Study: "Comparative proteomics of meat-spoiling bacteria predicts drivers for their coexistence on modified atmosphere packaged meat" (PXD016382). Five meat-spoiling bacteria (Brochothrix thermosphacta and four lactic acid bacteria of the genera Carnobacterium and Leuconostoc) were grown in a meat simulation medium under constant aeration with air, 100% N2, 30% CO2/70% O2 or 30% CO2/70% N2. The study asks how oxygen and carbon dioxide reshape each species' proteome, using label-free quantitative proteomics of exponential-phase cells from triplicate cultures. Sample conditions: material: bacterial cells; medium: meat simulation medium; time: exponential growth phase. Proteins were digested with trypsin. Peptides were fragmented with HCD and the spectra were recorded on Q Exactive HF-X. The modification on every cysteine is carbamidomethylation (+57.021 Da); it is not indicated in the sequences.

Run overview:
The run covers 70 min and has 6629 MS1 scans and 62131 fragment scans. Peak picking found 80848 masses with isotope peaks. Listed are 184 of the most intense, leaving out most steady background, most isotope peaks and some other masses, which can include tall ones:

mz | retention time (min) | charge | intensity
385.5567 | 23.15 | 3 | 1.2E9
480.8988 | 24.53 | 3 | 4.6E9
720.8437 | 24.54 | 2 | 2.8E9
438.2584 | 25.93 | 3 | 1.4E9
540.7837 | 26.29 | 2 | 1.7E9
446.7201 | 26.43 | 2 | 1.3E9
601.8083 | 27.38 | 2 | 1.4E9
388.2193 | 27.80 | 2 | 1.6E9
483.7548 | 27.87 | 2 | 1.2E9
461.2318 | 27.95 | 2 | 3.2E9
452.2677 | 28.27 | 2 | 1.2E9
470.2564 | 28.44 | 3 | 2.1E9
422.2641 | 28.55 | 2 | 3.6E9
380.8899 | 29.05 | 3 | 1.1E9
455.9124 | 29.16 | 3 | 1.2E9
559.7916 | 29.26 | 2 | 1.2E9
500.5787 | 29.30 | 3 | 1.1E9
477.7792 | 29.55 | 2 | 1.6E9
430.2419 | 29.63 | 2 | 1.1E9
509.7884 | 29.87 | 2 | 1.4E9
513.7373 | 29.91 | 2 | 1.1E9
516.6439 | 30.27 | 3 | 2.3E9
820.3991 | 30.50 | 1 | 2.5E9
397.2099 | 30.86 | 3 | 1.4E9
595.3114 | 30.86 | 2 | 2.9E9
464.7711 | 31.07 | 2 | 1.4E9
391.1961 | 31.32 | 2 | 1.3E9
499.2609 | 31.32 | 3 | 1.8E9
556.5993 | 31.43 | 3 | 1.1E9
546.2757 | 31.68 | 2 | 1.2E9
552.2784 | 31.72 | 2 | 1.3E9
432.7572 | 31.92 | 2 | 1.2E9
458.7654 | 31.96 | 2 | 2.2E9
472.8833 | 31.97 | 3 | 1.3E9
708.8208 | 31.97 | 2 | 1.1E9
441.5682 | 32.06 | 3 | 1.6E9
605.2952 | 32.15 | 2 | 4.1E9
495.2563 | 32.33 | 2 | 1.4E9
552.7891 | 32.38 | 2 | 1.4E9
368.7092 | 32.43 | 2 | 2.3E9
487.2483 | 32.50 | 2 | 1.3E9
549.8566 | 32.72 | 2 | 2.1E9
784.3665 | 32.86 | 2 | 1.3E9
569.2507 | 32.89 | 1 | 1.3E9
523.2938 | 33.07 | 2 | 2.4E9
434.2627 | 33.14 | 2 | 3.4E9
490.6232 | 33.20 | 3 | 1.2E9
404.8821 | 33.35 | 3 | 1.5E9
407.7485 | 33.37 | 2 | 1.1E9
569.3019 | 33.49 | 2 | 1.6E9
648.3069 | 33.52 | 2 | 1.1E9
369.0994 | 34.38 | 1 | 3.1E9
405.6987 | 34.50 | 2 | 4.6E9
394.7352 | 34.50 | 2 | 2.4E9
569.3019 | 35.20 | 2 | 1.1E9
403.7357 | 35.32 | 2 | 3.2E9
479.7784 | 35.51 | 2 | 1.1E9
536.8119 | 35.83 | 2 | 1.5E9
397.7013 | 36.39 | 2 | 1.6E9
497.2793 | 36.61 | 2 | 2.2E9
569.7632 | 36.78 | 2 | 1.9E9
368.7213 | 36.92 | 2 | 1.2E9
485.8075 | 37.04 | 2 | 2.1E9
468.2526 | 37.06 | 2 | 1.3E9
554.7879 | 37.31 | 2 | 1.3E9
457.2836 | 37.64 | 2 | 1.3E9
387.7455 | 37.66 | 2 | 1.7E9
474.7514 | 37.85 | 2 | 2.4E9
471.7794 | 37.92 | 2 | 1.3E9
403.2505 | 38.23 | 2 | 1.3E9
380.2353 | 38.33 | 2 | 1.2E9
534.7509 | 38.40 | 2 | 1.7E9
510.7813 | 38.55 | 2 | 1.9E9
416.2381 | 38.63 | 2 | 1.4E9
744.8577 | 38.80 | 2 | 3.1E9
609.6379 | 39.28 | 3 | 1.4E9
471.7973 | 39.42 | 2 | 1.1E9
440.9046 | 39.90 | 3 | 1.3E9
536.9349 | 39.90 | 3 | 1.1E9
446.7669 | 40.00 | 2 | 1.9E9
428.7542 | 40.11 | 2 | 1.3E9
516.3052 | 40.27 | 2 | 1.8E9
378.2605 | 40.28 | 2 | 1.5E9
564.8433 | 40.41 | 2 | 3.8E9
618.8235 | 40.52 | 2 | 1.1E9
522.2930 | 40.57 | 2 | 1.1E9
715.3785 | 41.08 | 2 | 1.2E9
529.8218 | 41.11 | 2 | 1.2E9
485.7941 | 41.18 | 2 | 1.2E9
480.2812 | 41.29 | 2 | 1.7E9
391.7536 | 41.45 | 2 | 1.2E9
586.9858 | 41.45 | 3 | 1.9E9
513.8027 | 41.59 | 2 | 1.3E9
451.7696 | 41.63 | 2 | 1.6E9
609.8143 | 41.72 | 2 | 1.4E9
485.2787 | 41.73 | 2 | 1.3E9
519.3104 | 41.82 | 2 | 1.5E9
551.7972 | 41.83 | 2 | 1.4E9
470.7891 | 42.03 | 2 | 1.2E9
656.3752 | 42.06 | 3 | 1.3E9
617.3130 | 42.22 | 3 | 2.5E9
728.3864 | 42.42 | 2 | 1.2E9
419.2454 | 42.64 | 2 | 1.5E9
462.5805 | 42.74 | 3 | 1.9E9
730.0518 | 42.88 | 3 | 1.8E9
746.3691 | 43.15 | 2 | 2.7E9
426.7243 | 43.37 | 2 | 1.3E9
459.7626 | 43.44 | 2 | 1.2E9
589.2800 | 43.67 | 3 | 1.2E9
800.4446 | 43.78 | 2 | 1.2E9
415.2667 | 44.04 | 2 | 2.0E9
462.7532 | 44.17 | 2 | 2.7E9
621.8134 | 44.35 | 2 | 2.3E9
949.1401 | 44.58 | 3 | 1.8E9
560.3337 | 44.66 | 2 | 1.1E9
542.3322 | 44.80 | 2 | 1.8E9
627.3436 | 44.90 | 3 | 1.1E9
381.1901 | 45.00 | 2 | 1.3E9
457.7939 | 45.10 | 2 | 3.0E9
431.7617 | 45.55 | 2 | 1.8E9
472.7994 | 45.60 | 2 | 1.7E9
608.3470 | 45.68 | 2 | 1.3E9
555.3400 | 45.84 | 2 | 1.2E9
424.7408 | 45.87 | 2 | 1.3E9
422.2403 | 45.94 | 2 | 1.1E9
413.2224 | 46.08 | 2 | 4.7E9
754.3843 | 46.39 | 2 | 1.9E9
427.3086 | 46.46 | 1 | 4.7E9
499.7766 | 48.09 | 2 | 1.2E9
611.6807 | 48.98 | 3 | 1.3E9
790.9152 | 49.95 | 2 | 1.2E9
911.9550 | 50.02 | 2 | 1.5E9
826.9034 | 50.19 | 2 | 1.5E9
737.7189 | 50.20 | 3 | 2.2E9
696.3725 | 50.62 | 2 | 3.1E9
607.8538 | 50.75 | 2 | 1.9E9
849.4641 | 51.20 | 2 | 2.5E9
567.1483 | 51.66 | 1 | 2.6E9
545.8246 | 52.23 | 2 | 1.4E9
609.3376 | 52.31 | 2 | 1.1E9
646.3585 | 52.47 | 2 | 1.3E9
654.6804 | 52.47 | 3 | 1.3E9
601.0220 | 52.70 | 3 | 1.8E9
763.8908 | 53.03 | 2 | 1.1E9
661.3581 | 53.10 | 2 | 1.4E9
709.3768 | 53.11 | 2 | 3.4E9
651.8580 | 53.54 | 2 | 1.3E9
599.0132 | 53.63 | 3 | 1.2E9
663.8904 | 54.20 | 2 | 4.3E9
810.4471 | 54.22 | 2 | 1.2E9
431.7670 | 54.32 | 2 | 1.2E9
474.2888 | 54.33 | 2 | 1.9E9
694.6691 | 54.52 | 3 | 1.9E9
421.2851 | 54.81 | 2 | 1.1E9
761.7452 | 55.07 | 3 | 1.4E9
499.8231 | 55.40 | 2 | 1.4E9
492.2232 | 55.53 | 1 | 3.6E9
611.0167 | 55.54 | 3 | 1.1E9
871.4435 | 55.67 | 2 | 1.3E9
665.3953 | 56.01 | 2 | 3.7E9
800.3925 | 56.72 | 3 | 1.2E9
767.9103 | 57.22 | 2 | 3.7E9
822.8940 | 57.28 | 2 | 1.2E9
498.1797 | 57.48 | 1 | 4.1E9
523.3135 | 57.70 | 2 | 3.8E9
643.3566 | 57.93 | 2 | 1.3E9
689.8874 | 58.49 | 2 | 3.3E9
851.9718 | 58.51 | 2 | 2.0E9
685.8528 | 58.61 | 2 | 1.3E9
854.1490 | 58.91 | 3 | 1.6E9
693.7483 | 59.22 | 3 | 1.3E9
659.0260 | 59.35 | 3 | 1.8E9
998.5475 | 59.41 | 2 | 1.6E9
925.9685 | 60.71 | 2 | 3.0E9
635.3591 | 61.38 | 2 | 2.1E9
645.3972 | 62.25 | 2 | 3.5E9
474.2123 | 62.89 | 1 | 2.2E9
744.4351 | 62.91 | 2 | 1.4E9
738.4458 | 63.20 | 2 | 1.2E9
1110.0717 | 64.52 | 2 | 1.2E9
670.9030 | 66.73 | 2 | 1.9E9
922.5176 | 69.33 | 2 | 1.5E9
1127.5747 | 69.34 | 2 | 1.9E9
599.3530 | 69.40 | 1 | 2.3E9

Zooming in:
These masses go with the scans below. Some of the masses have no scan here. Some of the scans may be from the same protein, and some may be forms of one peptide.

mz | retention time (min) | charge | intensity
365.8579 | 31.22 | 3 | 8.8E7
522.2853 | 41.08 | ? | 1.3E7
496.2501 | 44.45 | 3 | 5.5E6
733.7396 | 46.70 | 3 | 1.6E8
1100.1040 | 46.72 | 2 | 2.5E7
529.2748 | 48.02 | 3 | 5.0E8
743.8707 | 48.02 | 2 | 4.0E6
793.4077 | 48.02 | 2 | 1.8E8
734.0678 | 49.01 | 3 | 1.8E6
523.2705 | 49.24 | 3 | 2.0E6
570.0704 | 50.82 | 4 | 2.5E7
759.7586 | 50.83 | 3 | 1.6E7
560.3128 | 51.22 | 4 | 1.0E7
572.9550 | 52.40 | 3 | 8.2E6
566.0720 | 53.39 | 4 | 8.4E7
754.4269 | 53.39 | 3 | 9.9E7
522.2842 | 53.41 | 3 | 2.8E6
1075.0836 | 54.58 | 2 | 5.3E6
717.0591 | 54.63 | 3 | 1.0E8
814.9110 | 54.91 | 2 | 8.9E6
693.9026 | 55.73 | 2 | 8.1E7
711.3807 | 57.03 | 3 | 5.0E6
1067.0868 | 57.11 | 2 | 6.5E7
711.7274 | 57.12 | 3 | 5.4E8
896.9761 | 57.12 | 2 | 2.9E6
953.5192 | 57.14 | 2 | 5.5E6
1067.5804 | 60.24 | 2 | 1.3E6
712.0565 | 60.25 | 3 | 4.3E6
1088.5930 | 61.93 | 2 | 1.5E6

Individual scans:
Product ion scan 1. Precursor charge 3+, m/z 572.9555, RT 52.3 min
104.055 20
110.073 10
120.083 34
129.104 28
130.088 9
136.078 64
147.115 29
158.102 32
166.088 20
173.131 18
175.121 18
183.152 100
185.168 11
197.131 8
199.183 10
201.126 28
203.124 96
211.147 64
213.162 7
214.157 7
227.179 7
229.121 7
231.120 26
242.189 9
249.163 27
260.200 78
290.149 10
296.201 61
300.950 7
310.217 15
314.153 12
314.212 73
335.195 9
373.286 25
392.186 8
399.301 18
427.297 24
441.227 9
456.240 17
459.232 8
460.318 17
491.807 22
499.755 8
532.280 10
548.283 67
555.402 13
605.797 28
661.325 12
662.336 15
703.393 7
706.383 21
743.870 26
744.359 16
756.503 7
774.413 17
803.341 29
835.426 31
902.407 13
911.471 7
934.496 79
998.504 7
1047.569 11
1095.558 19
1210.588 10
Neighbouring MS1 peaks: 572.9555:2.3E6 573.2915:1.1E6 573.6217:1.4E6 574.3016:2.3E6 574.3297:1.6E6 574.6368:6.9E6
Fragment ions:
175.121  y1 +R
290.149  y2 +D
532.280  y4 +LE
661.325  y5 +E
774.413  y6 +L
911.471  y7 +H
456.240  y7++
998.504  y8 +S
499.755  y8++
1095.558  y9 +P
548.283  y9++
1210.588  y10 +D
605.797  y10++
662.336  y11++ +I
743.870  y12++ +Y
231.120  b2 +MV
203.124  a2
392.186  int YID
104.055  immonium M
110.073  immonium H
136.078  immonium Y
Candidates, best first:
1. MVYIDPSHLELEDR: 99%
Protein: Small ribosomal subunit protein uS5 (rpsE, A0AAW9JV27)

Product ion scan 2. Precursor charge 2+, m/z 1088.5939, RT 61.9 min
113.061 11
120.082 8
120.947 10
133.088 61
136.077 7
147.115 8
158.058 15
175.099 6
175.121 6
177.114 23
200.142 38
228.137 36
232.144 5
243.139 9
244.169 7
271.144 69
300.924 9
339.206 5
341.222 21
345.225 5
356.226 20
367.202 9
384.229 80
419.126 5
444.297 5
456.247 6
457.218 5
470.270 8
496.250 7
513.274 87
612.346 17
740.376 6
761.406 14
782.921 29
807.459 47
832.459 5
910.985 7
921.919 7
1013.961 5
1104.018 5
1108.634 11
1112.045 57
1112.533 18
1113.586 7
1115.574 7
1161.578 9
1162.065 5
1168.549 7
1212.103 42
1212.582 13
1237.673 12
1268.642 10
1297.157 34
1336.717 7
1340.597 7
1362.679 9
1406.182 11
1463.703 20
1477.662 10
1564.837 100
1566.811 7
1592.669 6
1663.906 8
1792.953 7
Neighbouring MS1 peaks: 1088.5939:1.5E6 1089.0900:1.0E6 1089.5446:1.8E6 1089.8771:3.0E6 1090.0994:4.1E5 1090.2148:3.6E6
Fragment ions:
175.121  y1 +R
232.144  y2 +G
345.225  y3 +I
444.297  y4 +V
807.459  y7 +PHE
1108.634  y10 +STI
1237.673  y11 +E
1564.837  y14 +PMV
782.921  y14++
1663.906  y15 +V
832.459  y15++
1792.953  y16 +E
158.058  b1 +[+43.0058]-N
271.144  b2 +L
384.229  b3 +I
513.274  b4 +E
612.346  b5 +V
367.202  b3-NH3
496.250  b4-NH3
243.139  int IE
457.218  int EVPM
Candidates, best first:
1. [+43.0058]-NLIEVPMVESTIPHEVIGR: 85%
Protein: Small ribosomal subunit protein uS5 (rpsE, A0AAW9JV27)

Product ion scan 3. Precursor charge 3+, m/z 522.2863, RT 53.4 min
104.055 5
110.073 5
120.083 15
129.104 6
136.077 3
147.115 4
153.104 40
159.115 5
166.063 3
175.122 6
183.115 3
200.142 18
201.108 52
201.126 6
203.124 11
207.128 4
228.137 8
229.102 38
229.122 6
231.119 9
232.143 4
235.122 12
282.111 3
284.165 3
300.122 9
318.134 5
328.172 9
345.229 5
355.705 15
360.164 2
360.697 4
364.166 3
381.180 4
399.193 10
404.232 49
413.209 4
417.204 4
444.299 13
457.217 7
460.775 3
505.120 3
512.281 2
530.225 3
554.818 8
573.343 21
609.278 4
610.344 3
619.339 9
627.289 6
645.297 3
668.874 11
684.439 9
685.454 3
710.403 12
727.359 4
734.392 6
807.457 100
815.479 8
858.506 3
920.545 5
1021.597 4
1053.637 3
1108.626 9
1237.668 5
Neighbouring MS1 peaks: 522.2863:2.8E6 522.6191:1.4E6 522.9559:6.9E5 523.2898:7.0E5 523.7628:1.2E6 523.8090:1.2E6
Relative to scan 2, the neutral mass is about 611.34 Da lighter. The peaks in common include scan 2's y1, y2, y3, y4, y7, y10 and y11.
Fragment ions:
175.122  y1 +R
232.143  y2 +G
345.229  y3 +I
444.299  y4 +V
573.343  y5 +E
710.403  y6 +H
355.705  y6++
807.457  y7 +P
404.232  y7++
920.545  y8 +I
460.775  y8++
1021.597  y9 +T
1108.626  y10 +S
554.818  y10++
1237.668  y11 +E
619.339  y11++
668.874  y12++ +V
734.392  y13++ +M
229.102  b2 +PM
328.172  b3 +V
457.217  b4 +E
645.297  b6 +ST
627.289  b6-H2O
201.108  a2
201.126  int VE-CO
203.124  int MV-CO
207.128  int PH-CO
229.122  int VE
231.119  int MV
235.122  int PH
300.122  int EST-H2O
318.134  int EST
360.164  int MVE
364.166  int PHE
417.204  int VEST
104.055  immonium M
110.073  immonium H
Candidates, best first:
1. PMVESTIPHEVIGR: 99%
Protein: Small ribosomal subunit protein uS5 (rpsE, A0AAW9JV27)

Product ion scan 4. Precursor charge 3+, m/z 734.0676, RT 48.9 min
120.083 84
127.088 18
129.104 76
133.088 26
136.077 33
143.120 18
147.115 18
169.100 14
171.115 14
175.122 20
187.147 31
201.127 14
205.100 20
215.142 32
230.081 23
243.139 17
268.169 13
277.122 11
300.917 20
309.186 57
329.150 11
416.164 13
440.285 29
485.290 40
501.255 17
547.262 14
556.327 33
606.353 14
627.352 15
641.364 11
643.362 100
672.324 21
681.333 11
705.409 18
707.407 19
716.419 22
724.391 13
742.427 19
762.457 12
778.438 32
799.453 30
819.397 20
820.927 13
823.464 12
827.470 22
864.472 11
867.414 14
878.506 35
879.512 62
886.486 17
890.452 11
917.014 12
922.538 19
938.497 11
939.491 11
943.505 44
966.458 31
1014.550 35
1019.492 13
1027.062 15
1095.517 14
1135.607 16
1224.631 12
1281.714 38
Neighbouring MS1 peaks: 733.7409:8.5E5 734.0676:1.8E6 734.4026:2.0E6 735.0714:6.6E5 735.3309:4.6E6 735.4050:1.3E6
Fragment ions:
175.122  y1 +R
485.290  y5
556.327  y6 +A
643.362  y7 +S
742.427  y8 +V
799.453  y9 +G
886.486  y10 +S
943.505  y11 +G
1014.550  y12 +A
1281.714  y15 +PAV
641.364  y15++
705.409  y16++ +K
827.470  y18++ +LM
1027.062  y23++
205.100  b2 +FG
547.262  b6
416.164  b5-H2O
230.081  int GGN[+0.9840]
268.169  int PAV
120.083  immonium F
Candidates, best first:
1. FGGGN[+0.9840]ILMKPAVAGSGVSAGGPVR: 90%
Protein: Small ribosomal subunit protein uS5 (rpsE, A0AAW9JV27)

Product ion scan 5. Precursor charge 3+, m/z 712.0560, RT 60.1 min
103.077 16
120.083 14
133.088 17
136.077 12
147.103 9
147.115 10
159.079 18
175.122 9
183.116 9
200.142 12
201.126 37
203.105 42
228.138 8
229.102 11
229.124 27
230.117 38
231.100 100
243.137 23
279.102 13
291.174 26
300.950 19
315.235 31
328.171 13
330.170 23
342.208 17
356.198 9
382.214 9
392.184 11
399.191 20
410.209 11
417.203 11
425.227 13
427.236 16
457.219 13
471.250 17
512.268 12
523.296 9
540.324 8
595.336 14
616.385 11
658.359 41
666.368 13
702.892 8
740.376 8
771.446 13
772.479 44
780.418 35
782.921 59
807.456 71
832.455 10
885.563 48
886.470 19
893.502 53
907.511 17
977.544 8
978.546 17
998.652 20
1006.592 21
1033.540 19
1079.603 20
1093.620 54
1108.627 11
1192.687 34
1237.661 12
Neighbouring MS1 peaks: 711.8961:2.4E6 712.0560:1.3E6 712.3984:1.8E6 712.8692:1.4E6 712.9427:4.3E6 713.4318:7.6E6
Compared with scan 2, the neutral mass is about 42.03 Da lighter. Shared peaks include that scan's y1, y7, y10, y11, y14++ and y15++. Moved by the same mass: that scan's b2 to 229.124, b3 to 342.208, b4 to 471.250.
Fragment ions:
175.122  y1 +R
807.456  y7
1108.627  y10 +STI
1237.661  y11 +E
782.921  y14++ +PMV
832.455  y15++ +V
229.124  b2 +N[+0.9840]L
342.208  b3 +I
471.250  b4 +E
886.470  b16-H2O++
201.126  a2
Candidates, best first:
1. N[+0.9840]LIEVPMVESTIPHEVIGR: 85%
Protein: Small ribosomal subunit protein uS5 (rpsE, A0AAW9JV27)

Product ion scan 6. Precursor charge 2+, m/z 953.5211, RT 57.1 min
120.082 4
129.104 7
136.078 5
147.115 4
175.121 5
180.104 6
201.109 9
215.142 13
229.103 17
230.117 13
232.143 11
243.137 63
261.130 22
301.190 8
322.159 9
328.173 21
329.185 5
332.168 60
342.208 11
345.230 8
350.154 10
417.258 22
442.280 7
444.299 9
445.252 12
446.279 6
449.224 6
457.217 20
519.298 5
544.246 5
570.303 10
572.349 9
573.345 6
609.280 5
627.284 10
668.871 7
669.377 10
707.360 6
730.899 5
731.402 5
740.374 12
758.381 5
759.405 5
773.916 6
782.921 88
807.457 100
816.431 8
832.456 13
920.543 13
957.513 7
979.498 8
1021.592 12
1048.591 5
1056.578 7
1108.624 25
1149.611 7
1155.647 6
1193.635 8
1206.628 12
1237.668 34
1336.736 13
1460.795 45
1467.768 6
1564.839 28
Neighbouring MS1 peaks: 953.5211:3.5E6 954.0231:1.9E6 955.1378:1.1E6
Relative to scan 3, this peptide measures about 341.19 Da heavier. Shared peaks include scan 3's y4, y5, y7, y8, y9, y10, y11 and y12++. Moved by the same mass: scan 3's b2 to 570.303 (b5 here), b3 to 669.377 (b6 here).
Fragment ions:
175.121  y1 +R
232.143  y2 +G
345.230  y3 +I
444.299  y4 +V
573.345  y5 +E
807.457  y7 +PH
920.543  y8 +I
1021.592  y9 +T
1108.624  y10 +S
1237.668  y11 +E
1336.736  y12 +V
668.871  y12++
1564.839  y14 +PM
782.921  y14++
832.456  y15++ +V
243.137  b2 +IE
342.208  b3 +V
570.303  b5 +PM
669.377  b6 +V
773.916  y14-H2O++
215.142  a2
201.109  int PM-CO
229.103  int PM
328.173  int VPM
457.217  int EVPM
544.246  int PMVES
Candidates, best first:
1. IEVPMVESTIPHEVIGR: 99%
Protein: Small ribosomal subunit protein uS5 (rpsE, A0AAW9JV27)

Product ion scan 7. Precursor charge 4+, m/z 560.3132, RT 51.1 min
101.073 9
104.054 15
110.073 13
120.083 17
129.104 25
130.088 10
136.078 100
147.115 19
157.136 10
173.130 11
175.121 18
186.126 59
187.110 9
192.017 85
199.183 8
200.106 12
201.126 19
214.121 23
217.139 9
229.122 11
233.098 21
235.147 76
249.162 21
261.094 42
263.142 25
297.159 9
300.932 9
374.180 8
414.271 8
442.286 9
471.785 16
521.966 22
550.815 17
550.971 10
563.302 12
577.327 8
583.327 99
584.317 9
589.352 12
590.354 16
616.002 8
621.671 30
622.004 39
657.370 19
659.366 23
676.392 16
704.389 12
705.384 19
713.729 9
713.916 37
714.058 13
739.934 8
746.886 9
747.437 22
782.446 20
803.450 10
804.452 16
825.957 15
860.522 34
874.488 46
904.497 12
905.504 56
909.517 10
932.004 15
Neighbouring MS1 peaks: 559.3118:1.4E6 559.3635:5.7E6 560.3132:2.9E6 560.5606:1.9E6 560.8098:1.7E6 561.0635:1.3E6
Fragment ions:
175.121  y1 +R
414.271  y7++
471.785  y8++ +D
657.370  y11++ +ELE
713.916  y12++ +L
782.446  y13++ +H
521.966  y13+++
825.957  y14++ +S
550.971  y14+++
874.488  y15++ +P
583.327  y15+++
932.004  y16++ +D
621.671  y16+++
659.366  y17+++ +I
713.729  y18+++ +Y
263.142  b2 +VY
584.317  b10++
235.147  a2
201.126  int ID-CO
229.122  int ID
110.073  immonium H
136.078  immonium Y
622.004  y16+++ isotope
714.058  y18+++ isotope
Candidates, best first:
1. VYIDPSHLELEDRVVAINR: 95%
Protein: Small ribosomal subunit protein uS5 (rpsE, A0AAW9JV27)
Apparently also in the isolation window: NVTVDFPLGR (2+, m/z 559.31): b2 214.121, y4 442.286, y5 589.352, y7 803.450, y8 904.497

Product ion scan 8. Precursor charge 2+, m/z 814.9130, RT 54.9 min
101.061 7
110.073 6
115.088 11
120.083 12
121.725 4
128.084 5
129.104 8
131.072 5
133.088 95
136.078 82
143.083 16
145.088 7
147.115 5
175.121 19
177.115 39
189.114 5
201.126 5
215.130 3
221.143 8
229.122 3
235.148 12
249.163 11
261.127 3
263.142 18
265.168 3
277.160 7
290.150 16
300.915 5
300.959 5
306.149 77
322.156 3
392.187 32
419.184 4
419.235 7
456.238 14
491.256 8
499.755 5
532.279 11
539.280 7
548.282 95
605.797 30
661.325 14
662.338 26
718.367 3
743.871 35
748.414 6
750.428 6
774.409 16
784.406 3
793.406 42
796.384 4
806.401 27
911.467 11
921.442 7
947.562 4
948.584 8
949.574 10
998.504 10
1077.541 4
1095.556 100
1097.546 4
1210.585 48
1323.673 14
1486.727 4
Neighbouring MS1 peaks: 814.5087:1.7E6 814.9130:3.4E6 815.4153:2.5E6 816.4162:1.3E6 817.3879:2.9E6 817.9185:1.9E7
Against scan 1, the neutral mass is about 88.03 Da lighter. The peaks in common include that scan's y8, y8++, y9, y9++, y10, y10++, y11++ and y12++. Shifted by that mass: scan 1's b2 to 143.083 (b1 here).
Fragment ions:
175.121  y1 +R
290.150  y2 +D
532.279  y4 +LE
661.325  y5 +E
774.409  y6 +L
911.467  y7 +H
456.238  y7++
998.504  y8 +S
499.755  y8++
1095.556  y9 +P
548.282  y9++
1210.585  y10 +D
605.797  y10++
1323.673  y11 +I
662.338  y11++
1486.727  y12 +Y
743.871  y12++
143.083  b1 +[+43.0058]-V
306.149  b2 +Y
419.235  b3 +I
1097.546  b9
1077.541  y9-H2O
539.280  y9-H2O++
115.088  a1
806.401  precursor-NH3++
201.126  int ID-CO
229.122  int ID
249.163  int YI-CO
277.160  int YI
322.156  int PSH
392.187  int YID
110.073  immonium H
136.078  immonium Y
Candidates, best first:
1. [+43.0058]-VYIDPSHLELEDR: 85%
Protein: Small ribosomal subunit protein uS5 (rpsE, A0AAW9JV27)

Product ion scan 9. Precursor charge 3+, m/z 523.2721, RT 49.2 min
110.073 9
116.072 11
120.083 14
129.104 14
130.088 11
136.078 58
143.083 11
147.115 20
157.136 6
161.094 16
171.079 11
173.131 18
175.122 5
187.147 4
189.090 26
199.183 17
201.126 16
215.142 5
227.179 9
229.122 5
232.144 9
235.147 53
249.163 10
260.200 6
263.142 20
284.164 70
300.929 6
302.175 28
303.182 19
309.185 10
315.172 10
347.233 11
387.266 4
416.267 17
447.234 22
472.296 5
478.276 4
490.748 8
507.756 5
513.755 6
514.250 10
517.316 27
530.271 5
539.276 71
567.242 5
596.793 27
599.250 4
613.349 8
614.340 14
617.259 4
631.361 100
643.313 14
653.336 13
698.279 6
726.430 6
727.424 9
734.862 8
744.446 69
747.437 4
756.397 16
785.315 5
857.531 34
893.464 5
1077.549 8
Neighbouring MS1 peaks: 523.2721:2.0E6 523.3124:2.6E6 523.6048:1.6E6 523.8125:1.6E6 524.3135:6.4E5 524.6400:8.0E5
Fragment ions:
175.122  y1 +R
643.313  y5
756.397  y6 +L
893.464  y7 +H
447.234  y7++
490.748  y8++ +S
1077.549  y9 +P
539.276  y9++
596.793  y10++ +D
653.336  y11++ +I
734.862  y12++ +Y
263.142  b2 +VY
530.271  y9-H2O++
235.147  a2
110.073  immonium H
136.078  immonium Y
Candidates, best first:
1. VYIDPSHLELED[-18.0106]R: 45%
2. VYIDPSHLELE[-18.0106]DR: 20%
3. VYIDPSHLE[-18.0106]LEDR: 20%
Same sequence; the site is what is uncertain.
Protein: Small ribosomal subunit protein uS5 (rpsE, A0AAW9JV27)

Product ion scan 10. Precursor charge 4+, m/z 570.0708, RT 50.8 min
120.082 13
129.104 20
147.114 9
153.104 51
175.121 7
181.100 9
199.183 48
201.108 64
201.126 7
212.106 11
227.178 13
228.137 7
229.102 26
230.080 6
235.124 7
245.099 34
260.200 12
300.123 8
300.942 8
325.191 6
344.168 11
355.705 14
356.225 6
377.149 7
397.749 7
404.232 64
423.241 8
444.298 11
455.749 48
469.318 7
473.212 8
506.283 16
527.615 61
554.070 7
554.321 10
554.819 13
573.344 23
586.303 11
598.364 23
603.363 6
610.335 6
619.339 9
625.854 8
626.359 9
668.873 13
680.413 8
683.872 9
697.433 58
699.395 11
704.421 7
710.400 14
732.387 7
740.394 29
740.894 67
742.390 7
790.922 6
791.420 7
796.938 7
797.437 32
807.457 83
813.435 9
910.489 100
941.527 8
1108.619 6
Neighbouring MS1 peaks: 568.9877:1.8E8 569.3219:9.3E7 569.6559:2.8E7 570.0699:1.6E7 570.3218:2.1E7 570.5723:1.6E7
Relative to scan 6, the neutral mass is about 371.23 Da heavier. The peaks in common include scan 6's y1, y4, y5, y7, y10 and y12++. Moved by the same mass: scan 6's b5 to 941.527 (b8 here).
Fragment ions:
175.121  y1 +R
444.298  y4 +VIG
573.344  y5 +E
710.400  y6 +H
355.705  y6++
807.457  y7 +P
404.232  y7++
1108.619  y10 +STI
554.819  y10++
619.339  y11++ +E
668.873  y12++ +V
742.390  y13++ +M[+15.9949]
790.922  y14++ +P
527.615  y14+++
469.318  b4
598.364  b5 +E
697.433  b6 +V
397.749  b7++ +P
941.527  b8 +M[+15.9949]
610.335  y11-H2O++
680.413  b6-NH3
554.070  precursor-CH4SO++++
344.168  int VPM[+15.9949]
356.225  int LIE
473.212  int EVPM[+15.9949]
554.321  precursor-CH4SO++++ isotope
791.420  y14++ isotope
Candidates, best first:
1. KNLIEVPM[+15.9949]VESTIPHEVIGR: 99%
Protein: Small ribosomal subunit protein uS5 (rpsE, A0AAW9JV27)

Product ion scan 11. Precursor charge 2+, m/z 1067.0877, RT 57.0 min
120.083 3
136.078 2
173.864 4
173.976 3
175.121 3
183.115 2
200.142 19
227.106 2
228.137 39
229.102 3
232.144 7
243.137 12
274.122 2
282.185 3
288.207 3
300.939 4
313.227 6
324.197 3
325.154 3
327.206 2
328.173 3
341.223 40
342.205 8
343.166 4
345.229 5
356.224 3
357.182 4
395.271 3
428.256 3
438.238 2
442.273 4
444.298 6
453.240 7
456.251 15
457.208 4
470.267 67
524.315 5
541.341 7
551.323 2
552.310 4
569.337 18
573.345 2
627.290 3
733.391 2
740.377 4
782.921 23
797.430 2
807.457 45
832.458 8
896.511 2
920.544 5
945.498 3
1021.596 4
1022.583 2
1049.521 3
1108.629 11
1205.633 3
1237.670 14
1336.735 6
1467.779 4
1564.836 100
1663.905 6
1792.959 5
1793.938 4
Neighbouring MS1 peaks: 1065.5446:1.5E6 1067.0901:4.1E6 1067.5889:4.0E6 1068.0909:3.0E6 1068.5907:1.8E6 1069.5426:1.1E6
Relative to scan 5, this peptide measures about 0.99 Da lighter. Recurring here: scan 5's y1, y7, y10, y11, y14++ and y15++. Shifted by that mass: that scan's b2 to 228.137, b3 to 341.223, b4 to 470.267.
Fragment ions:
175.121  y1 +R
232.144  y2 +G
345.229  y3 +I
444.298  y4 +V
573.345  y5 +E
807.457  y7 +PH
920.544  y8 +I
1021.596  y9 +T
1108.629  y10 +S
1237.670  y11 +E
1336.735  y12 +V
1467.779  y13 +M
1564.836  y14 +P
782.921  y14++
1663.905  y15 +V
832.458  y15++
1792.959  y16 +E
228.137  b2 +NL
341.223  b3 +I
470.267  b4 +E
569.337  b5 +V
797.430  b7 +PM
896.511  b8 +V
324.197  b3-NH3
453.240  b4-NH3
551.323  b5-H2O
552.310  b5-NH3
200.142  a2
313.227  a3
442.273  a4
541.341  a5
229.102  int PM
243.137  int IE
328.173  int VPM
342.205  int IEV
356.224  int LIE
Candidates, best first:
1. NLIEVPMVESTIPHEVIGR: 99%
Protein: Small ribosomal subunit protein uS5 (rpsE, A0AAW9JV27)

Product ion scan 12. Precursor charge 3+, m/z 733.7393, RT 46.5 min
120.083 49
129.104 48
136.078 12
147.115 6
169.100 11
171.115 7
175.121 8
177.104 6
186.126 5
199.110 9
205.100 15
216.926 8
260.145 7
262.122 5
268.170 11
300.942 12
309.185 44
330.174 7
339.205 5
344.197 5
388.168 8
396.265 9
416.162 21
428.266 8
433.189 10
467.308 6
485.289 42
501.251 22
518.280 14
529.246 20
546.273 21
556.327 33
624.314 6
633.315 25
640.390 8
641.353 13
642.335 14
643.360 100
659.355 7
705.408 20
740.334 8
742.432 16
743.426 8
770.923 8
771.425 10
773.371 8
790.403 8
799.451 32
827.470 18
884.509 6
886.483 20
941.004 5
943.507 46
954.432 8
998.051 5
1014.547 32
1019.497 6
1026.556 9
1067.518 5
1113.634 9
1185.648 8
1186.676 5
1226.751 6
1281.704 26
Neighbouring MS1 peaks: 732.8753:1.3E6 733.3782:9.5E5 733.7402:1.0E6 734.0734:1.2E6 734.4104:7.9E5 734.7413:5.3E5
Relative to scan 4, the neutral mass is about 0.98 Da lighter. The peaks in common include that scan's y9, y10, y11, y12, y15, y15++, y16++ and y18++. Shifted by that mass, divided by the ion's charge: scan 4's b6 to 546.273, y23++ to 1026.556.
Fragment ions:
175.121  y1 +R
186.126  y3++ +PV
428.266  y4 +G
485.289  y5 +G
556.327  y6 +A
643.360  y7 +S
742.432  y8 +V
799.451  y9 +G
886.483  y10 +S
943.507  y11 +G
1014.547  y12 +A
1281.704  y15 +PAV
641.353  y15++
705.408  y16++ +K
770.923  y17++ +M
827.470  y18++ +L
998.051  y22++
1026.556  y23++ +G
205.100  b2 +FG
262.122  b3 +G
433.189  b5 +GN
546.273  b6 +I
659.355  b7 +L
790.403  b8 +M
1185.648  b12
416.162  b5-NH3
529.246  b6-NH3
642.335  b7-NH3
773.371  b8-NH3
177.104  a2
518.280  a6
169.100  int PA
171.115  int AV
260.145  int MK
268.170  int PAV
339.205  int PAVA
396.265  int KPAV
120.083  immonium F
771.425  y17++ isotope
Candidates, best first:
1. FGGGNILMKPAVAGSGVSAGGPVR: 99%
Protein: Small ribosomal subunit protein uS5 (rpsE, A0AAW9JV27)

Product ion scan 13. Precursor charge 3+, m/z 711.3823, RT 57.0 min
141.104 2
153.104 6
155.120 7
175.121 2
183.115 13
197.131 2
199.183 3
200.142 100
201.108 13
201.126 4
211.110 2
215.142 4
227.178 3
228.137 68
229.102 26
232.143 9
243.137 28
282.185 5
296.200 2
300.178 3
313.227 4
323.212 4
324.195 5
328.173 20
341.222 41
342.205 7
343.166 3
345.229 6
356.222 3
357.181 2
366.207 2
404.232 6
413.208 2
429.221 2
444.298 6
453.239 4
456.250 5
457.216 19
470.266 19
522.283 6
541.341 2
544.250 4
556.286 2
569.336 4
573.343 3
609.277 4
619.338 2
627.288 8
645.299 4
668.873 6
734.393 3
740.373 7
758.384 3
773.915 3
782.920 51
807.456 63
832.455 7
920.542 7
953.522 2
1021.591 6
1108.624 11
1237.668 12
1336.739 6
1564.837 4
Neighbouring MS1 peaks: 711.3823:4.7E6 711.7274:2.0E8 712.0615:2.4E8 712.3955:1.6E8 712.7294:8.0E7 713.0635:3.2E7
Fragment ions: no ion series assigned
Candidates, best first: no confident match

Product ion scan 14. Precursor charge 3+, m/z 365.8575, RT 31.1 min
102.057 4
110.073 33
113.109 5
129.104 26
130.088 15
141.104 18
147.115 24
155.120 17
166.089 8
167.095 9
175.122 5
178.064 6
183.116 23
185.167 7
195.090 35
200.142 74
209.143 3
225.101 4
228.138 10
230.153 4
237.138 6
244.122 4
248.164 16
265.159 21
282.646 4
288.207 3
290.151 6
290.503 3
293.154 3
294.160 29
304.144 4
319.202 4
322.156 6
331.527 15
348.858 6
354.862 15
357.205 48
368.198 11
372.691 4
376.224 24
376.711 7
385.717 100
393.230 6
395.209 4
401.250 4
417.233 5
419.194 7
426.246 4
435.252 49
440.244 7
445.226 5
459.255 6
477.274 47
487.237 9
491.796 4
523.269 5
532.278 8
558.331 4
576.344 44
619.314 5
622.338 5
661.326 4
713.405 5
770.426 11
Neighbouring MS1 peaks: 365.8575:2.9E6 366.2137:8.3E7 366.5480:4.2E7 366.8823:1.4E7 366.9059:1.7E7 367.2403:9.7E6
Against scan 1, this peptide measures about 621.29 Da lighter. The peaks in common include that scan's y1, y2, y4 and y5.
Fragment ions:
175.122  y1 +R
290.151  y2 +D
419.194  y3 +E
532.278  y4 +L
661.326  y5 +E
322.156  b3 +PSH
282.646  b5++ +LE
304.144  b3-H2O
417.233  b4-H2O
294.160  a3
102.057  immonium E
110.073  immonium H
Candidates, best first:
1. PSHLELEDR: 80%
Protein: Small ribosomal subunit protein uS5 (rpsE, A0AAW9JV27), if the peptide is right

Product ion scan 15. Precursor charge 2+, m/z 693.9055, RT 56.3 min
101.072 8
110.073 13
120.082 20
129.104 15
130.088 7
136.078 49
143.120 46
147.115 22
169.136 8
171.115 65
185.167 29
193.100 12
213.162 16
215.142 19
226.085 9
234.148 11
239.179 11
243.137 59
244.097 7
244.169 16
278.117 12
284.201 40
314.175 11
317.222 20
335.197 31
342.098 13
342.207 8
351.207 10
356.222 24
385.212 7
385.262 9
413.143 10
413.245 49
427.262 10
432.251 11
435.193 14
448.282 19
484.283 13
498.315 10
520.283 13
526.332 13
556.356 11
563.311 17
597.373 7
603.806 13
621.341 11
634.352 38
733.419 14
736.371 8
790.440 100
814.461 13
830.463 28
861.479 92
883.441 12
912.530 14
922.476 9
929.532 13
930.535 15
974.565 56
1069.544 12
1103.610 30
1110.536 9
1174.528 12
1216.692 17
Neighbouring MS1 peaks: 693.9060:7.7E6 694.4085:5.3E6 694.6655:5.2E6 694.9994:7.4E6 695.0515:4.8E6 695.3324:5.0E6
Fragment ions:
147.115  y1 +K
234.148  y2 +S
335.197  y3 +T
448.282  y4 +I
563.311  y5 +D
634.352  y6 +A
733.419  y7 +V
790.440  y8 +G
861.479  y9 +A
974.565  y10 +L
1103.610  y11 +E
1216.692  y12 +L
171.115  b2 +AV
284.201  b3 +L
413.245  b4 +E
526.332  b5 +L
597.373  b6 +A
129.104  y1-H2O
130.088  y1-NH3
143.120  a2
185.167  int VL-CO
213.162  int VL
215.142  int IT
243.137  int LE
314.175  int ELA
342.207  int VLE
356.222  int LEL
427.262  int LELA
Candidates, best first:
1. AVLELAGVADITSK: 99%
Protein: Small ribosomal subunit protein uS5 (rpsE, A0AAW9JV27)

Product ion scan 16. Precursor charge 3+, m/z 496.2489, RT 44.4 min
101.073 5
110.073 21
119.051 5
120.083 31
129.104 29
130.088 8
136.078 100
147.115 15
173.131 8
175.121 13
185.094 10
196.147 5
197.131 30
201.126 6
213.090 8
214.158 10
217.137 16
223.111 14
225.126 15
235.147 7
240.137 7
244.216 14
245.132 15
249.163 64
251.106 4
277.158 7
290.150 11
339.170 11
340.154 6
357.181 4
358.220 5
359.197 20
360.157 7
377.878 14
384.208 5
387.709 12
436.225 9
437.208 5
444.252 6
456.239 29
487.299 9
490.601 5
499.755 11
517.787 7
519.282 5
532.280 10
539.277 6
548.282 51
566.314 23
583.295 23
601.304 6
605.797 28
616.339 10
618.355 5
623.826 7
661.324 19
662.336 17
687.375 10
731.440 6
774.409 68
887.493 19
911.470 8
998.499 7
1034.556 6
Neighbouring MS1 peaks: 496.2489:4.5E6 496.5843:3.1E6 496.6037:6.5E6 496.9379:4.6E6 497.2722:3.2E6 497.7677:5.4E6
Relative to scan 1, this peptide measures about 230.12 Da lighter. Recurring here: that scan's y6, y7, y7++, y8, y8++, y9++, y10++ and y11++.
Fragment ions:
175.121  y1 +R
290.150  y2 +D
532.280  y4 +LE
661.324  y5 +E
774.409  y6 +L
387.709  y6++
911.470  y7 +H
456.239  y7++
998.499  y8 +S
499.755  y8++
548.282  y9++ +P
605.797  y10++ +D
662.336  y11++ +I
277.158  b2 +YI
539.277  y9-H2O++
249.163  a2
185.094  int PS
213.090  int DP
110.073  immonium H
136.078  immonium Y
Candidates, best first:
1. YIDPSHLELEDR: 99%
Protein: Small ribosomal subunit protein uS5 (rpsE, A0AAW9JV27)

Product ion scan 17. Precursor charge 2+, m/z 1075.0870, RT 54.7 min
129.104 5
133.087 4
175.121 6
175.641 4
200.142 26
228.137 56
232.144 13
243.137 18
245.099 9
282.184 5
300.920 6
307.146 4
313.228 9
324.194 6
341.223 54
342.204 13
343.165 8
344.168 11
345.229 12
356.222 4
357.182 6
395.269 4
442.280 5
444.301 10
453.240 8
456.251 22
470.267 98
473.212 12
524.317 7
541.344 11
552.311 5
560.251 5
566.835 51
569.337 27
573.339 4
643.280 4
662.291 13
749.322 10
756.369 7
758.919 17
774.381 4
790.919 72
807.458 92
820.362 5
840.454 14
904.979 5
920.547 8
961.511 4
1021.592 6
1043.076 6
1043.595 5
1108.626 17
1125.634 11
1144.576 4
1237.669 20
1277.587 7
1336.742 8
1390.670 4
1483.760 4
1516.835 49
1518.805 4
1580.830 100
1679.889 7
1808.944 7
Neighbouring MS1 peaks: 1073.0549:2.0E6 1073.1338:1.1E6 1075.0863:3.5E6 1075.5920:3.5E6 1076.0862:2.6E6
Relative to scan 11, the neutral mass is about 16.00 Da heavier. Shared peaks include scan 11's y4, y5, y7, y8, y9, y10, y11 and y12. Shifted by that mass, divided by the ion's charge: that scan's y14 to 1580.830, y14++ to 790.919, y15 to 1679.889, y15++ to 840.454, y16 to 1808.944.
Fragment ions:
175.121  y1 +R
232.144  y2 +G
345.229  y3 +I
444.301  y4 +V
573.339  y5 +E
807.458  y7 +PH
920.547  y8 +I
1021.592  y9 +T
1108.626  y10 +S
1237.669  y11 +E
1336.742  y12 +V
1580.830  y14 +PM[+15.9949]
790.919  y14++
1679.889  y15 +V
840.454  y15++
1808.944  y16 +E
904.979  y16++
961.511  y17++ +I
228.137  b2 +NL
341.223  b3 +I
470.267  b4 +E
569.337  b5 +V
1516.835  y14-CH4SO
758.919  y14-CH4SO++
324.194  b3-NH3
453.240  b4-NH3
552.311  b5-NH3
200.142  a2
313.228  a3
541.344  a5
243.137  int IE
245.099  int PM[+15.9949]
342.204  int IEV
344.168  int VPM[+15.9949]
356.222  int LIE
473.212  int EVPM[+15.9949]
Candidates, best first:
1. NLIEVPM[+15.9949]VESTIPHEVIGR: 99%
Protein: Small ribosomal subunit protein uS5 (rpsE, A0AAW9JV27)

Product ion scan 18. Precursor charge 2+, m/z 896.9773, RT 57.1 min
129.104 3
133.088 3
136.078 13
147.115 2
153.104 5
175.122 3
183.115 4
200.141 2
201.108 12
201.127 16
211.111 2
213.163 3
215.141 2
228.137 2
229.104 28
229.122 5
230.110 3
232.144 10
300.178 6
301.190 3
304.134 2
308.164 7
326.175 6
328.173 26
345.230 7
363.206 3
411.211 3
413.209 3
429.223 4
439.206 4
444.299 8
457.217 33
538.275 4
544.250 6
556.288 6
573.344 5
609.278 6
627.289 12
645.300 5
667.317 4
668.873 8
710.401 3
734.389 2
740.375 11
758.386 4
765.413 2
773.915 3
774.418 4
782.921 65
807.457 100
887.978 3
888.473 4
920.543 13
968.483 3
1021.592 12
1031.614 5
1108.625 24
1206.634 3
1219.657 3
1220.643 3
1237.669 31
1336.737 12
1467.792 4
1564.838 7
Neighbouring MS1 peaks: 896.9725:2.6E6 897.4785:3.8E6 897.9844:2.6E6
Against scan 6, this peptide measures about 113.09 Da lighter. The peaks in common include scan 6's y8, y9, y10, y11, y12, y12++, y14 and y14++. Shifted by that mass: that scan's b3 to 229.122 (b2 here), b5 to 457.217 (b4 here), b6 to 556.288 (b5 here).
Fragment ions:
175.122  y1 +R
232.144  y2 +G
345.230  y3 +I
444.299  y4 +V
573.344  y5 +E
710.401  y6 +H
807.457  y7 +P
920.543  y8 +I
1021.592  y9 +T
1108.625  y10 +S
1237.669  y11 +E
1336.737  y12 +V
668.873  y12++
1467.792  y13 +M
734.389  y13++
1564.838  y14 +P
782.921  y14++
229.122  b2 +EV
326.175  b3 +P
457.217  b4 +M
556.288  b5 +V
1219.657  y11-H2O
1220.643  y11-NH3
773.915  y14-H2O++
211.111  b2-H2O
308.164  b3-H2O
439.206  b4-H2O
538.275  b5-H2O
667.317  b6-H2O
968.483  b9-H2O
201.127  a2
429.223  a4
887.978  precursor-H2O++
888.473  precursor-NH3++
201.108  int PM-CO
213.163  int VI
215.141  int TI
229.104  int PM
328.173  int VPM
544.250  int PMVES
645.300  int PMVEST
774.418  y14-H2O++ isotope
Candidates, best first:
1. EVPMVESTIPHEVIGR: 99%
Protein: Small ribosomal subunit protein uS5 (rpsE, A0AAW9JV27)

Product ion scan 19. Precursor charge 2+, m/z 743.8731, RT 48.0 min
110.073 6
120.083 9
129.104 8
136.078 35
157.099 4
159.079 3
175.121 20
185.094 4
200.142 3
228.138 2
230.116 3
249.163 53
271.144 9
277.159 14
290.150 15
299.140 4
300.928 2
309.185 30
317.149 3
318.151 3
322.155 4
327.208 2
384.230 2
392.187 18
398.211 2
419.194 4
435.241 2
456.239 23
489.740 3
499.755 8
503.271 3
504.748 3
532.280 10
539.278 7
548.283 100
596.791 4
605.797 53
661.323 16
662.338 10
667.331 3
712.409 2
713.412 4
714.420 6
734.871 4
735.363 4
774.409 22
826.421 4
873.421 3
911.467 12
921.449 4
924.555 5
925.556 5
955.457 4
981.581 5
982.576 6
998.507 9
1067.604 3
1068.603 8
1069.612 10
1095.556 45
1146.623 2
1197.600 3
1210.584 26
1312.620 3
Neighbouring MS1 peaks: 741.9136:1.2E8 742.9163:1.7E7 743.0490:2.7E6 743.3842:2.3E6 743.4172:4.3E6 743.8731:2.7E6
Same neutral mass as scan 16, in a different charge state, but 4 min later. Shared peaks include that scan's y6, y7, y7++, y8, y8++, y9++, y10++ and y11++.
Fragment ions:
175.121  y1 +R
290.150  y2 +D
419.194  y3 +E
532.280  y4 +L
661.323  y5 +E
774.409  y6 +L
911.467  y7 +H
456.239  y7++
998.507  y8 +S
499.755  y8++
1095.556  y9 +P
548.283  y9++
1210.584  y10 +D
605.797  y10++
662.338  y11++ +I
277.159  b2 +YI
392.187  b3 +D
826.421  b7
955.457  b8 +E
1197.600  b10 +LE
1312.620  b11 +D
539.278  y9-H2O++
596.791  y10-H2O++
249.163  a2
734.871  precursor-H2O++
735.363  precursor-NH3++
157.099  int PS-CO
185.094  int PS
322.155  int PSH
435.241  int PSHL
110.073  immonium H
136.078  immonium Y
Candidates, best first:
1. YIDPSHLELEDR: 99%
Protein: Small ribosomal subunit protein uS5 (rpsE, A0AAW9JV27)

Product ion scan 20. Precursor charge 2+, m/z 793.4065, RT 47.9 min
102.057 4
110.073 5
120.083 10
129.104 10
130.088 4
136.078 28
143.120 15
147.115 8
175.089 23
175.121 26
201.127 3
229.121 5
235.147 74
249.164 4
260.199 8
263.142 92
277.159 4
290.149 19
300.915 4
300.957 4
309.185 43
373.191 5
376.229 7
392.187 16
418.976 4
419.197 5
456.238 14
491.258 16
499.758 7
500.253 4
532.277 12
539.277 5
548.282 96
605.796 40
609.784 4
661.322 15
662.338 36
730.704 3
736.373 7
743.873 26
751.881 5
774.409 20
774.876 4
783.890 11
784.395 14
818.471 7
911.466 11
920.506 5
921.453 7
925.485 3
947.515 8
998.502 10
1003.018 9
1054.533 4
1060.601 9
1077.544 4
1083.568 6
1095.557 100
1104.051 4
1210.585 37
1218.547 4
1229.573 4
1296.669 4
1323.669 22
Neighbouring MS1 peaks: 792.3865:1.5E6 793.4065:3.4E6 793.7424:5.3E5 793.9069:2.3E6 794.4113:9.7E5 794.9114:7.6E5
Compared with scan 8, the neutral mass is about 43.01 Da lighter. The peaks in common include scan 8's y8++, y9, y9++, y10, y10++, y11, y11++ and y12++. Moved by the same mass: scan 8's b2 to 263.142, b3 to 376.229, b9 to 1054.533.
Fragment ions:
175.121  y1 +R
290.149  y2 +D
419.197  y3 +E
532.277  y4 +L
661.322  y5 +E
774.409  y6 +L
911.466  y7 +H
456.238  y7++
998.502  y8 +S
499.758  y8++
1095.557  y9 +P
548.282  y9++
1210.585  y10 +D
605.796  y10++
1323.669  y11 +I
662.338  y11++
743.873  y12++ +Y
263.142  b2 +VY
376.229  b3 +I
491.258  b4 +D
925.485  b8
1054.533  b9 +E
1296.669  b11 +LE
1077.544  y9-H2O
539.277  y9-H2O++
235.147  a2
784.395  precursor-H2O++
201.127  int ID-CO
229.121  int ID
249.164  int YI-CO
277.159  int YI
392.187  int YID
102.057  immonium E
110.073  immonium H
136.078  immonium Y
Candidates, best first:
1. VYIDPSHLELEDR: 99%
Protein: Small ribosomal subunit protein uS5 (rpsE, A0AAW9JV27)

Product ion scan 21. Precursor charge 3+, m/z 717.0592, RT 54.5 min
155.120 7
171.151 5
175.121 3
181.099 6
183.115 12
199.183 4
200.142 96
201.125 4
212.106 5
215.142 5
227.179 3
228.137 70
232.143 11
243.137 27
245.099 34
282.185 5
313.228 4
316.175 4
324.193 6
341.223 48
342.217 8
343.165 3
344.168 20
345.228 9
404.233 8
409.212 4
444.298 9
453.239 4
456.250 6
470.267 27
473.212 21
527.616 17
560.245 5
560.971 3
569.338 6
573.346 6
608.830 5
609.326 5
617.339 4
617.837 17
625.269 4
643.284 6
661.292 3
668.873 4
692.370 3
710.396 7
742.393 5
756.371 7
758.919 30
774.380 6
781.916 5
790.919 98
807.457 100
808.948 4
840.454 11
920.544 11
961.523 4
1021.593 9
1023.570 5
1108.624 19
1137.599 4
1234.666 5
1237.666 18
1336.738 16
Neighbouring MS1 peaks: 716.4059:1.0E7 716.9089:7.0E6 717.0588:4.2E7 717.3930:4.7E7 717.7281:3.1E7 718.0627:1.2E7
The same neutral mass as scan 17, at another charge and at about the same time. The peaks in common include that scan's y8, y9, y10, y11, y12, y14++, y15++ and y17++.
Fragment ions:
175.121  y1 +R
232.143  y2 +G
345.228  y3 +I
444.298  y4 +V
573.346  y5 +E
710.396  y6 +H
807.457  y7 +P
404.233  y7++
920.544  y8 +I
1021.593  y9 +T
1108.624  y10 +S
1237.666  y11 +E
1336.738  y12 +V
668.873  y12++
742.393  y13++ +M[+15.9949]
790.919  y14++ +P
840.454  y15++ +V
961.523  y17++ +IE
228.137  b2 +NL
341.223  b3 +I
470.267  b4 +E
569.338  b5 +V
758.919  y14-CH4SO++
781.916  y14-H2O++
324.193  b3-NH3
453.239  b4-NH3
200.142  a2
313.228  a3
199.183  int LI-CO
215.142  int TI
227.179  int LI
243.137  int IE
245.099  int PM[+15.9949]
344.168  int VPM[+15.9949]
473.212  int EVPM[+15.9949]
560.245  int PM[+15.9949]VES
661.292  int PM[+15.9949]VEST
Candidates, best first:
1. NLIEVPM[+15.9949]VESTIPHEVIGR: 99%
Protein: Small ribosomal subunit protein uS5 (rpsE, A0AAW9JV27)

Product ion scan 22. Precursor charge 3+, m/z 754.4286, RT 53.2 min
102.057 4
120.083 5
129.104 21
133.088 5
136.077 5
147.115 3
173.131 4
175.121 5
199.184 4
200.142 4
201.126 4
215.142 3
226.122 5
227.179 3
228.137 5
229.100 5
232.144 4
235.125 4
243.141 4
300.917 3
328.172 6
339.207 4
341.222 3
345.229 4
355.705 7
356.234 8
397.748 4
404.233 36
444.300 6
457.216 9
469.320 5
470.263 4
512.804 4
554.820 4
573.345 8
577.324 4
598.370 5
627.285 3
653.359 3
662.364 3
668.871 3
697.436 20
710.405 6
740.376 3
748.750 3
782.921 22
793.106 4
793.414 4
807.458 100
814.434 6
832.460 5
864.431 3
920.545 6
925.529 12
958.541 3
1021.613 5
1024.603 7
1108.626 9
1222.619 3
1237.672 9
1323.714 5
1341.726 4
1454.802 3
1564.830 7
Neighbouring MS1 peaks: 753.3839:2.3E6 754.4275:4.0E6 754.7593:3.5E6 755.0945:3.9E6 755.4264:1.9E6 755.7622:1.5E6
Against scan 10, the neutral mass is about 15.99 Da lighter. Recurring here: scan 10's y5, y6, y6++, y7, y7++, y10, y10++ and y12++. Shifted by that mass, divided by the ion's charge: scan 10's b8 to 925.529, y14++ to 782.921.
Fragment ions:
175.121  y1 +R
232.144  y2 +G
345.229  y3 +I
444.300  y4 +V
573.345  y5 +E
710.405  y6 +H
355.705  y6++
807.458  y7 +P
404.233  y7++
920.545  y8 +I
1108.626  y10 +ST
554.820  y10++
1237.672  y11 +E
668.871  y12++ +V
1564.830  y14 +PM
782.921  y14++
832.460  y15++ +V
356.234  b3 +KNL
469.320  b4 +I
598.370  b5 +E
697.436  b6 +V
397.748  b7++ +P
925.529  b8 +M
1024.603  b9 +V
512.804  b9++
577.324  b10++ +E
1341.726  b12 +ST
1454.802  b13 +I
226.122  b2-NH3
339.207  b3-NH3
1323.714  b12-H2O
662.364  b12-H2O++
748.750  precursor-NH3+++
199.184  int LI-CO
200.142  int NL-CO
215.142  int TI
227.179  int LI
228.137  int NL
328.172  int VPM
341.222  int NLI
457.216  int EVPM
102.057  immonium E
Candidates, best first:
1. KNLIEVPMVESTIPHEVIGR: 99%
Protein: Small ribosomal subunit protein uS5 (rpsE, A0AAW9JV27)

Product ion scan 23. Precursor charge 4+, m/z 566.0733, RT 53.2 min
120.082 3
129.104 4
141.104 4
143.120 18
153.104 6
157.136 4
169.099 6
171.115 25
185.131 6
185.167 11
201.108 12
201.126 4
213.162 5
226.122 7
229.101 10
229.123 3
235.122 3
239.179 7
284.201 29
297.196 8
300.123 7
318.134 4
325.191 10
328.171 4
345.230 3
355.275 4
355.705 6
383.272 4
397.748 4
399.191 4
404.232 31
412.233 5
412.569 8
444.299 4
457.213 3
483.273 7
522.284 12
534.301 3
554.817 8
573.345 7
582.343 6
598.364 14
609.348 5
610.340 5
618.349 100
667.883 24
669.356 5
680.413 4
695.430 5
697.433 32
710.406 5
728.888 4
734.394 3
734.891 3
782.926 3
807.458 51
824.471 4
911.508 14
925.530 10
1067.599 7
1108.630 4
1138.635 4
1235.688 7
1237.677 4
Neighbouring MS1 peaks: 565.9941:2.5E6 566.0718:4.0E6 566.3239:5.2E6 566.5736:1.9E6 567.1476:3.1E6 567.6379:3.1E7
The same neutral mass as scan 22, at another charge and at about the same time. Shared peaks include that scan's y6, y6++, y7, y7++, y10, y10++, y11 and y14++.
Fragment ions:
345.230  y3 +IGR
444.299  y4 +V
573.345  y5 +E
710.406  y6 +H
355.705  y6++
807.458  y7 +P
404.232  y7++
1108.630  y10 +STI
554.817  y10++
1237.677  y11 +E
734.394  y13++ +MV
782.926  y14++ +P
522.284  y14+++
598.364  b5
697.433  b6 +V
397.748  b7++ +P
925.530  b8 +M
610.340  y11-H2O++
226.122  b2-NH3
680.413  b6-NH3
300.123  int EST-H2O
318.134  int EST
328.171  int VPM
734.891  y13++ isotope
Candidates, best first:
1. KNLIEVPMVESTIPHEVIGR: 99%
Protein: Small ribosomal subunit protein uS5 (rpsE, A0AAW9JV27)

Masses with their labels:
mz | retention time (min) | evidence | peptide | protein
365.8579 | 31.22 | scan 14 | PSHLELEDR (uncertain) | rpsE, if the peptide is right
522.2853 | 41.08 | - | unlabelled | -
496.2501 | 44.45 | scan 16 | YIDPSHLELEDR | rpsE
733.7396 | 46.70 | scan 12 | FGGGNILMKPAVAGSGVSAGGPVR | rpsE
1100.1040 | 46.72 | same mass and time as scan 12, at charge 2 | FGGGNILMKPAVAGSGVSAGGPVR | rpsE
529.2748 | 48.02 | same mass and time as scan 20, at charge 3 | VYIDPSHLELEDR | rpsE
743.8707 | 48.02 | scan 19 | YIDPSHLELEDR | rpsE
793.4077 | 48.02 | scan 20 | VYIDPSHLELEDR | rpsE
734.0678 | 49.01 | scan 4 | FGGGN[+0.9840]ILMKPAVAGSGVSAGGPVR | rpsE
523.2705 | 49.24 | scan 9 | VYIDPSHLELED[-18.0106]R (site uncertain) | rpsE
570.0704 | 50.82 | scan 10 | KNLIEVPM[+15.9949]VESTIPHEVIGR | rpsE
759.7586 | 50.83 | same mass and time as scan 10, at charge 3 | KNLIEVPM[+15.9949]VESTIPHEVIGR | rpsE
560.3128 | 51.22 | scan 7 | VYIDPSHLELEDRVVAINR | rpsE
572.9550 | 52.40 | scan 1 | MVYIDPSHLELEDR | rpsE
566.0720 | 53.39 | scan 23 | KNLIEVPMVESTIPHEVIGR | rpsE
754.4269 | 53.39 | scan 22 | KNLIEVPMVESTIPHEVIGR | rpsE
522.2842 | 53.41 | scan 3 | PMVESTIPHEVIGR | rpsE
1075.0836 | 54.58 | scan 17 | NLIEVPM[+15.9949]VESTIPHEVIGR | rpsE
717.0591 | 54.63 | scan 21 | NLIEVPM[+15.9949]VESTIPHEVIGR | rpsE
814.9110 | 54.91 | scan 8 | [+43.0058]-VYIDPSHLELEDR | rpsE
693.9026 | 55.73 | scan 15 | AVLELAGVADITSK | rpsE
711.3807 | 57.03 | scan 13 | unlabelled | -
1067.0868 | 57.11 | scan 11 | NLIEVPMVESTIPHEVIGR | rpsE
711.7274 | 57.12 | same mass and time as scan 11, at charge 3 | NLIEVPMVESTIPHEVIGR | rpsE
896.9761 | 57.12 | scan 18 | EVPMVESTIPHEVIGR | rpsE
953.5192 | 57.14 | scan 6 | IEVPMVESTIPHEVIGR | rpsE
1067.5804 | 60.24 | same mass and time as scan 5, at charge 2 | N[+0.9840]LIEVPMVESTIPHEVIGR | rpsE
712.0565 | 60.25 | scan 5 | N[+0.9840]LIEVPMVESTIPHEVIGR | rpsE
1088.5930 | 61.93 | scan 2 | [+43.0058]-NLIEVPMVESTIPHEVIGR | rpsE

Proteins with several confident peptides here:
- Scans 1, 2, 3, 4, 5, 6, 7, 8, 9, 10, 11, 12, 15, 16, 17, 18, 19, 20, 21, 22 and 23: 11 peptides of Small ribosomal subunit protein uS5 (rpsE, A0AAW9JV27). These scans cover residues 1-20 and 69-126 of its 166 residues. Scan 14 may belong here too.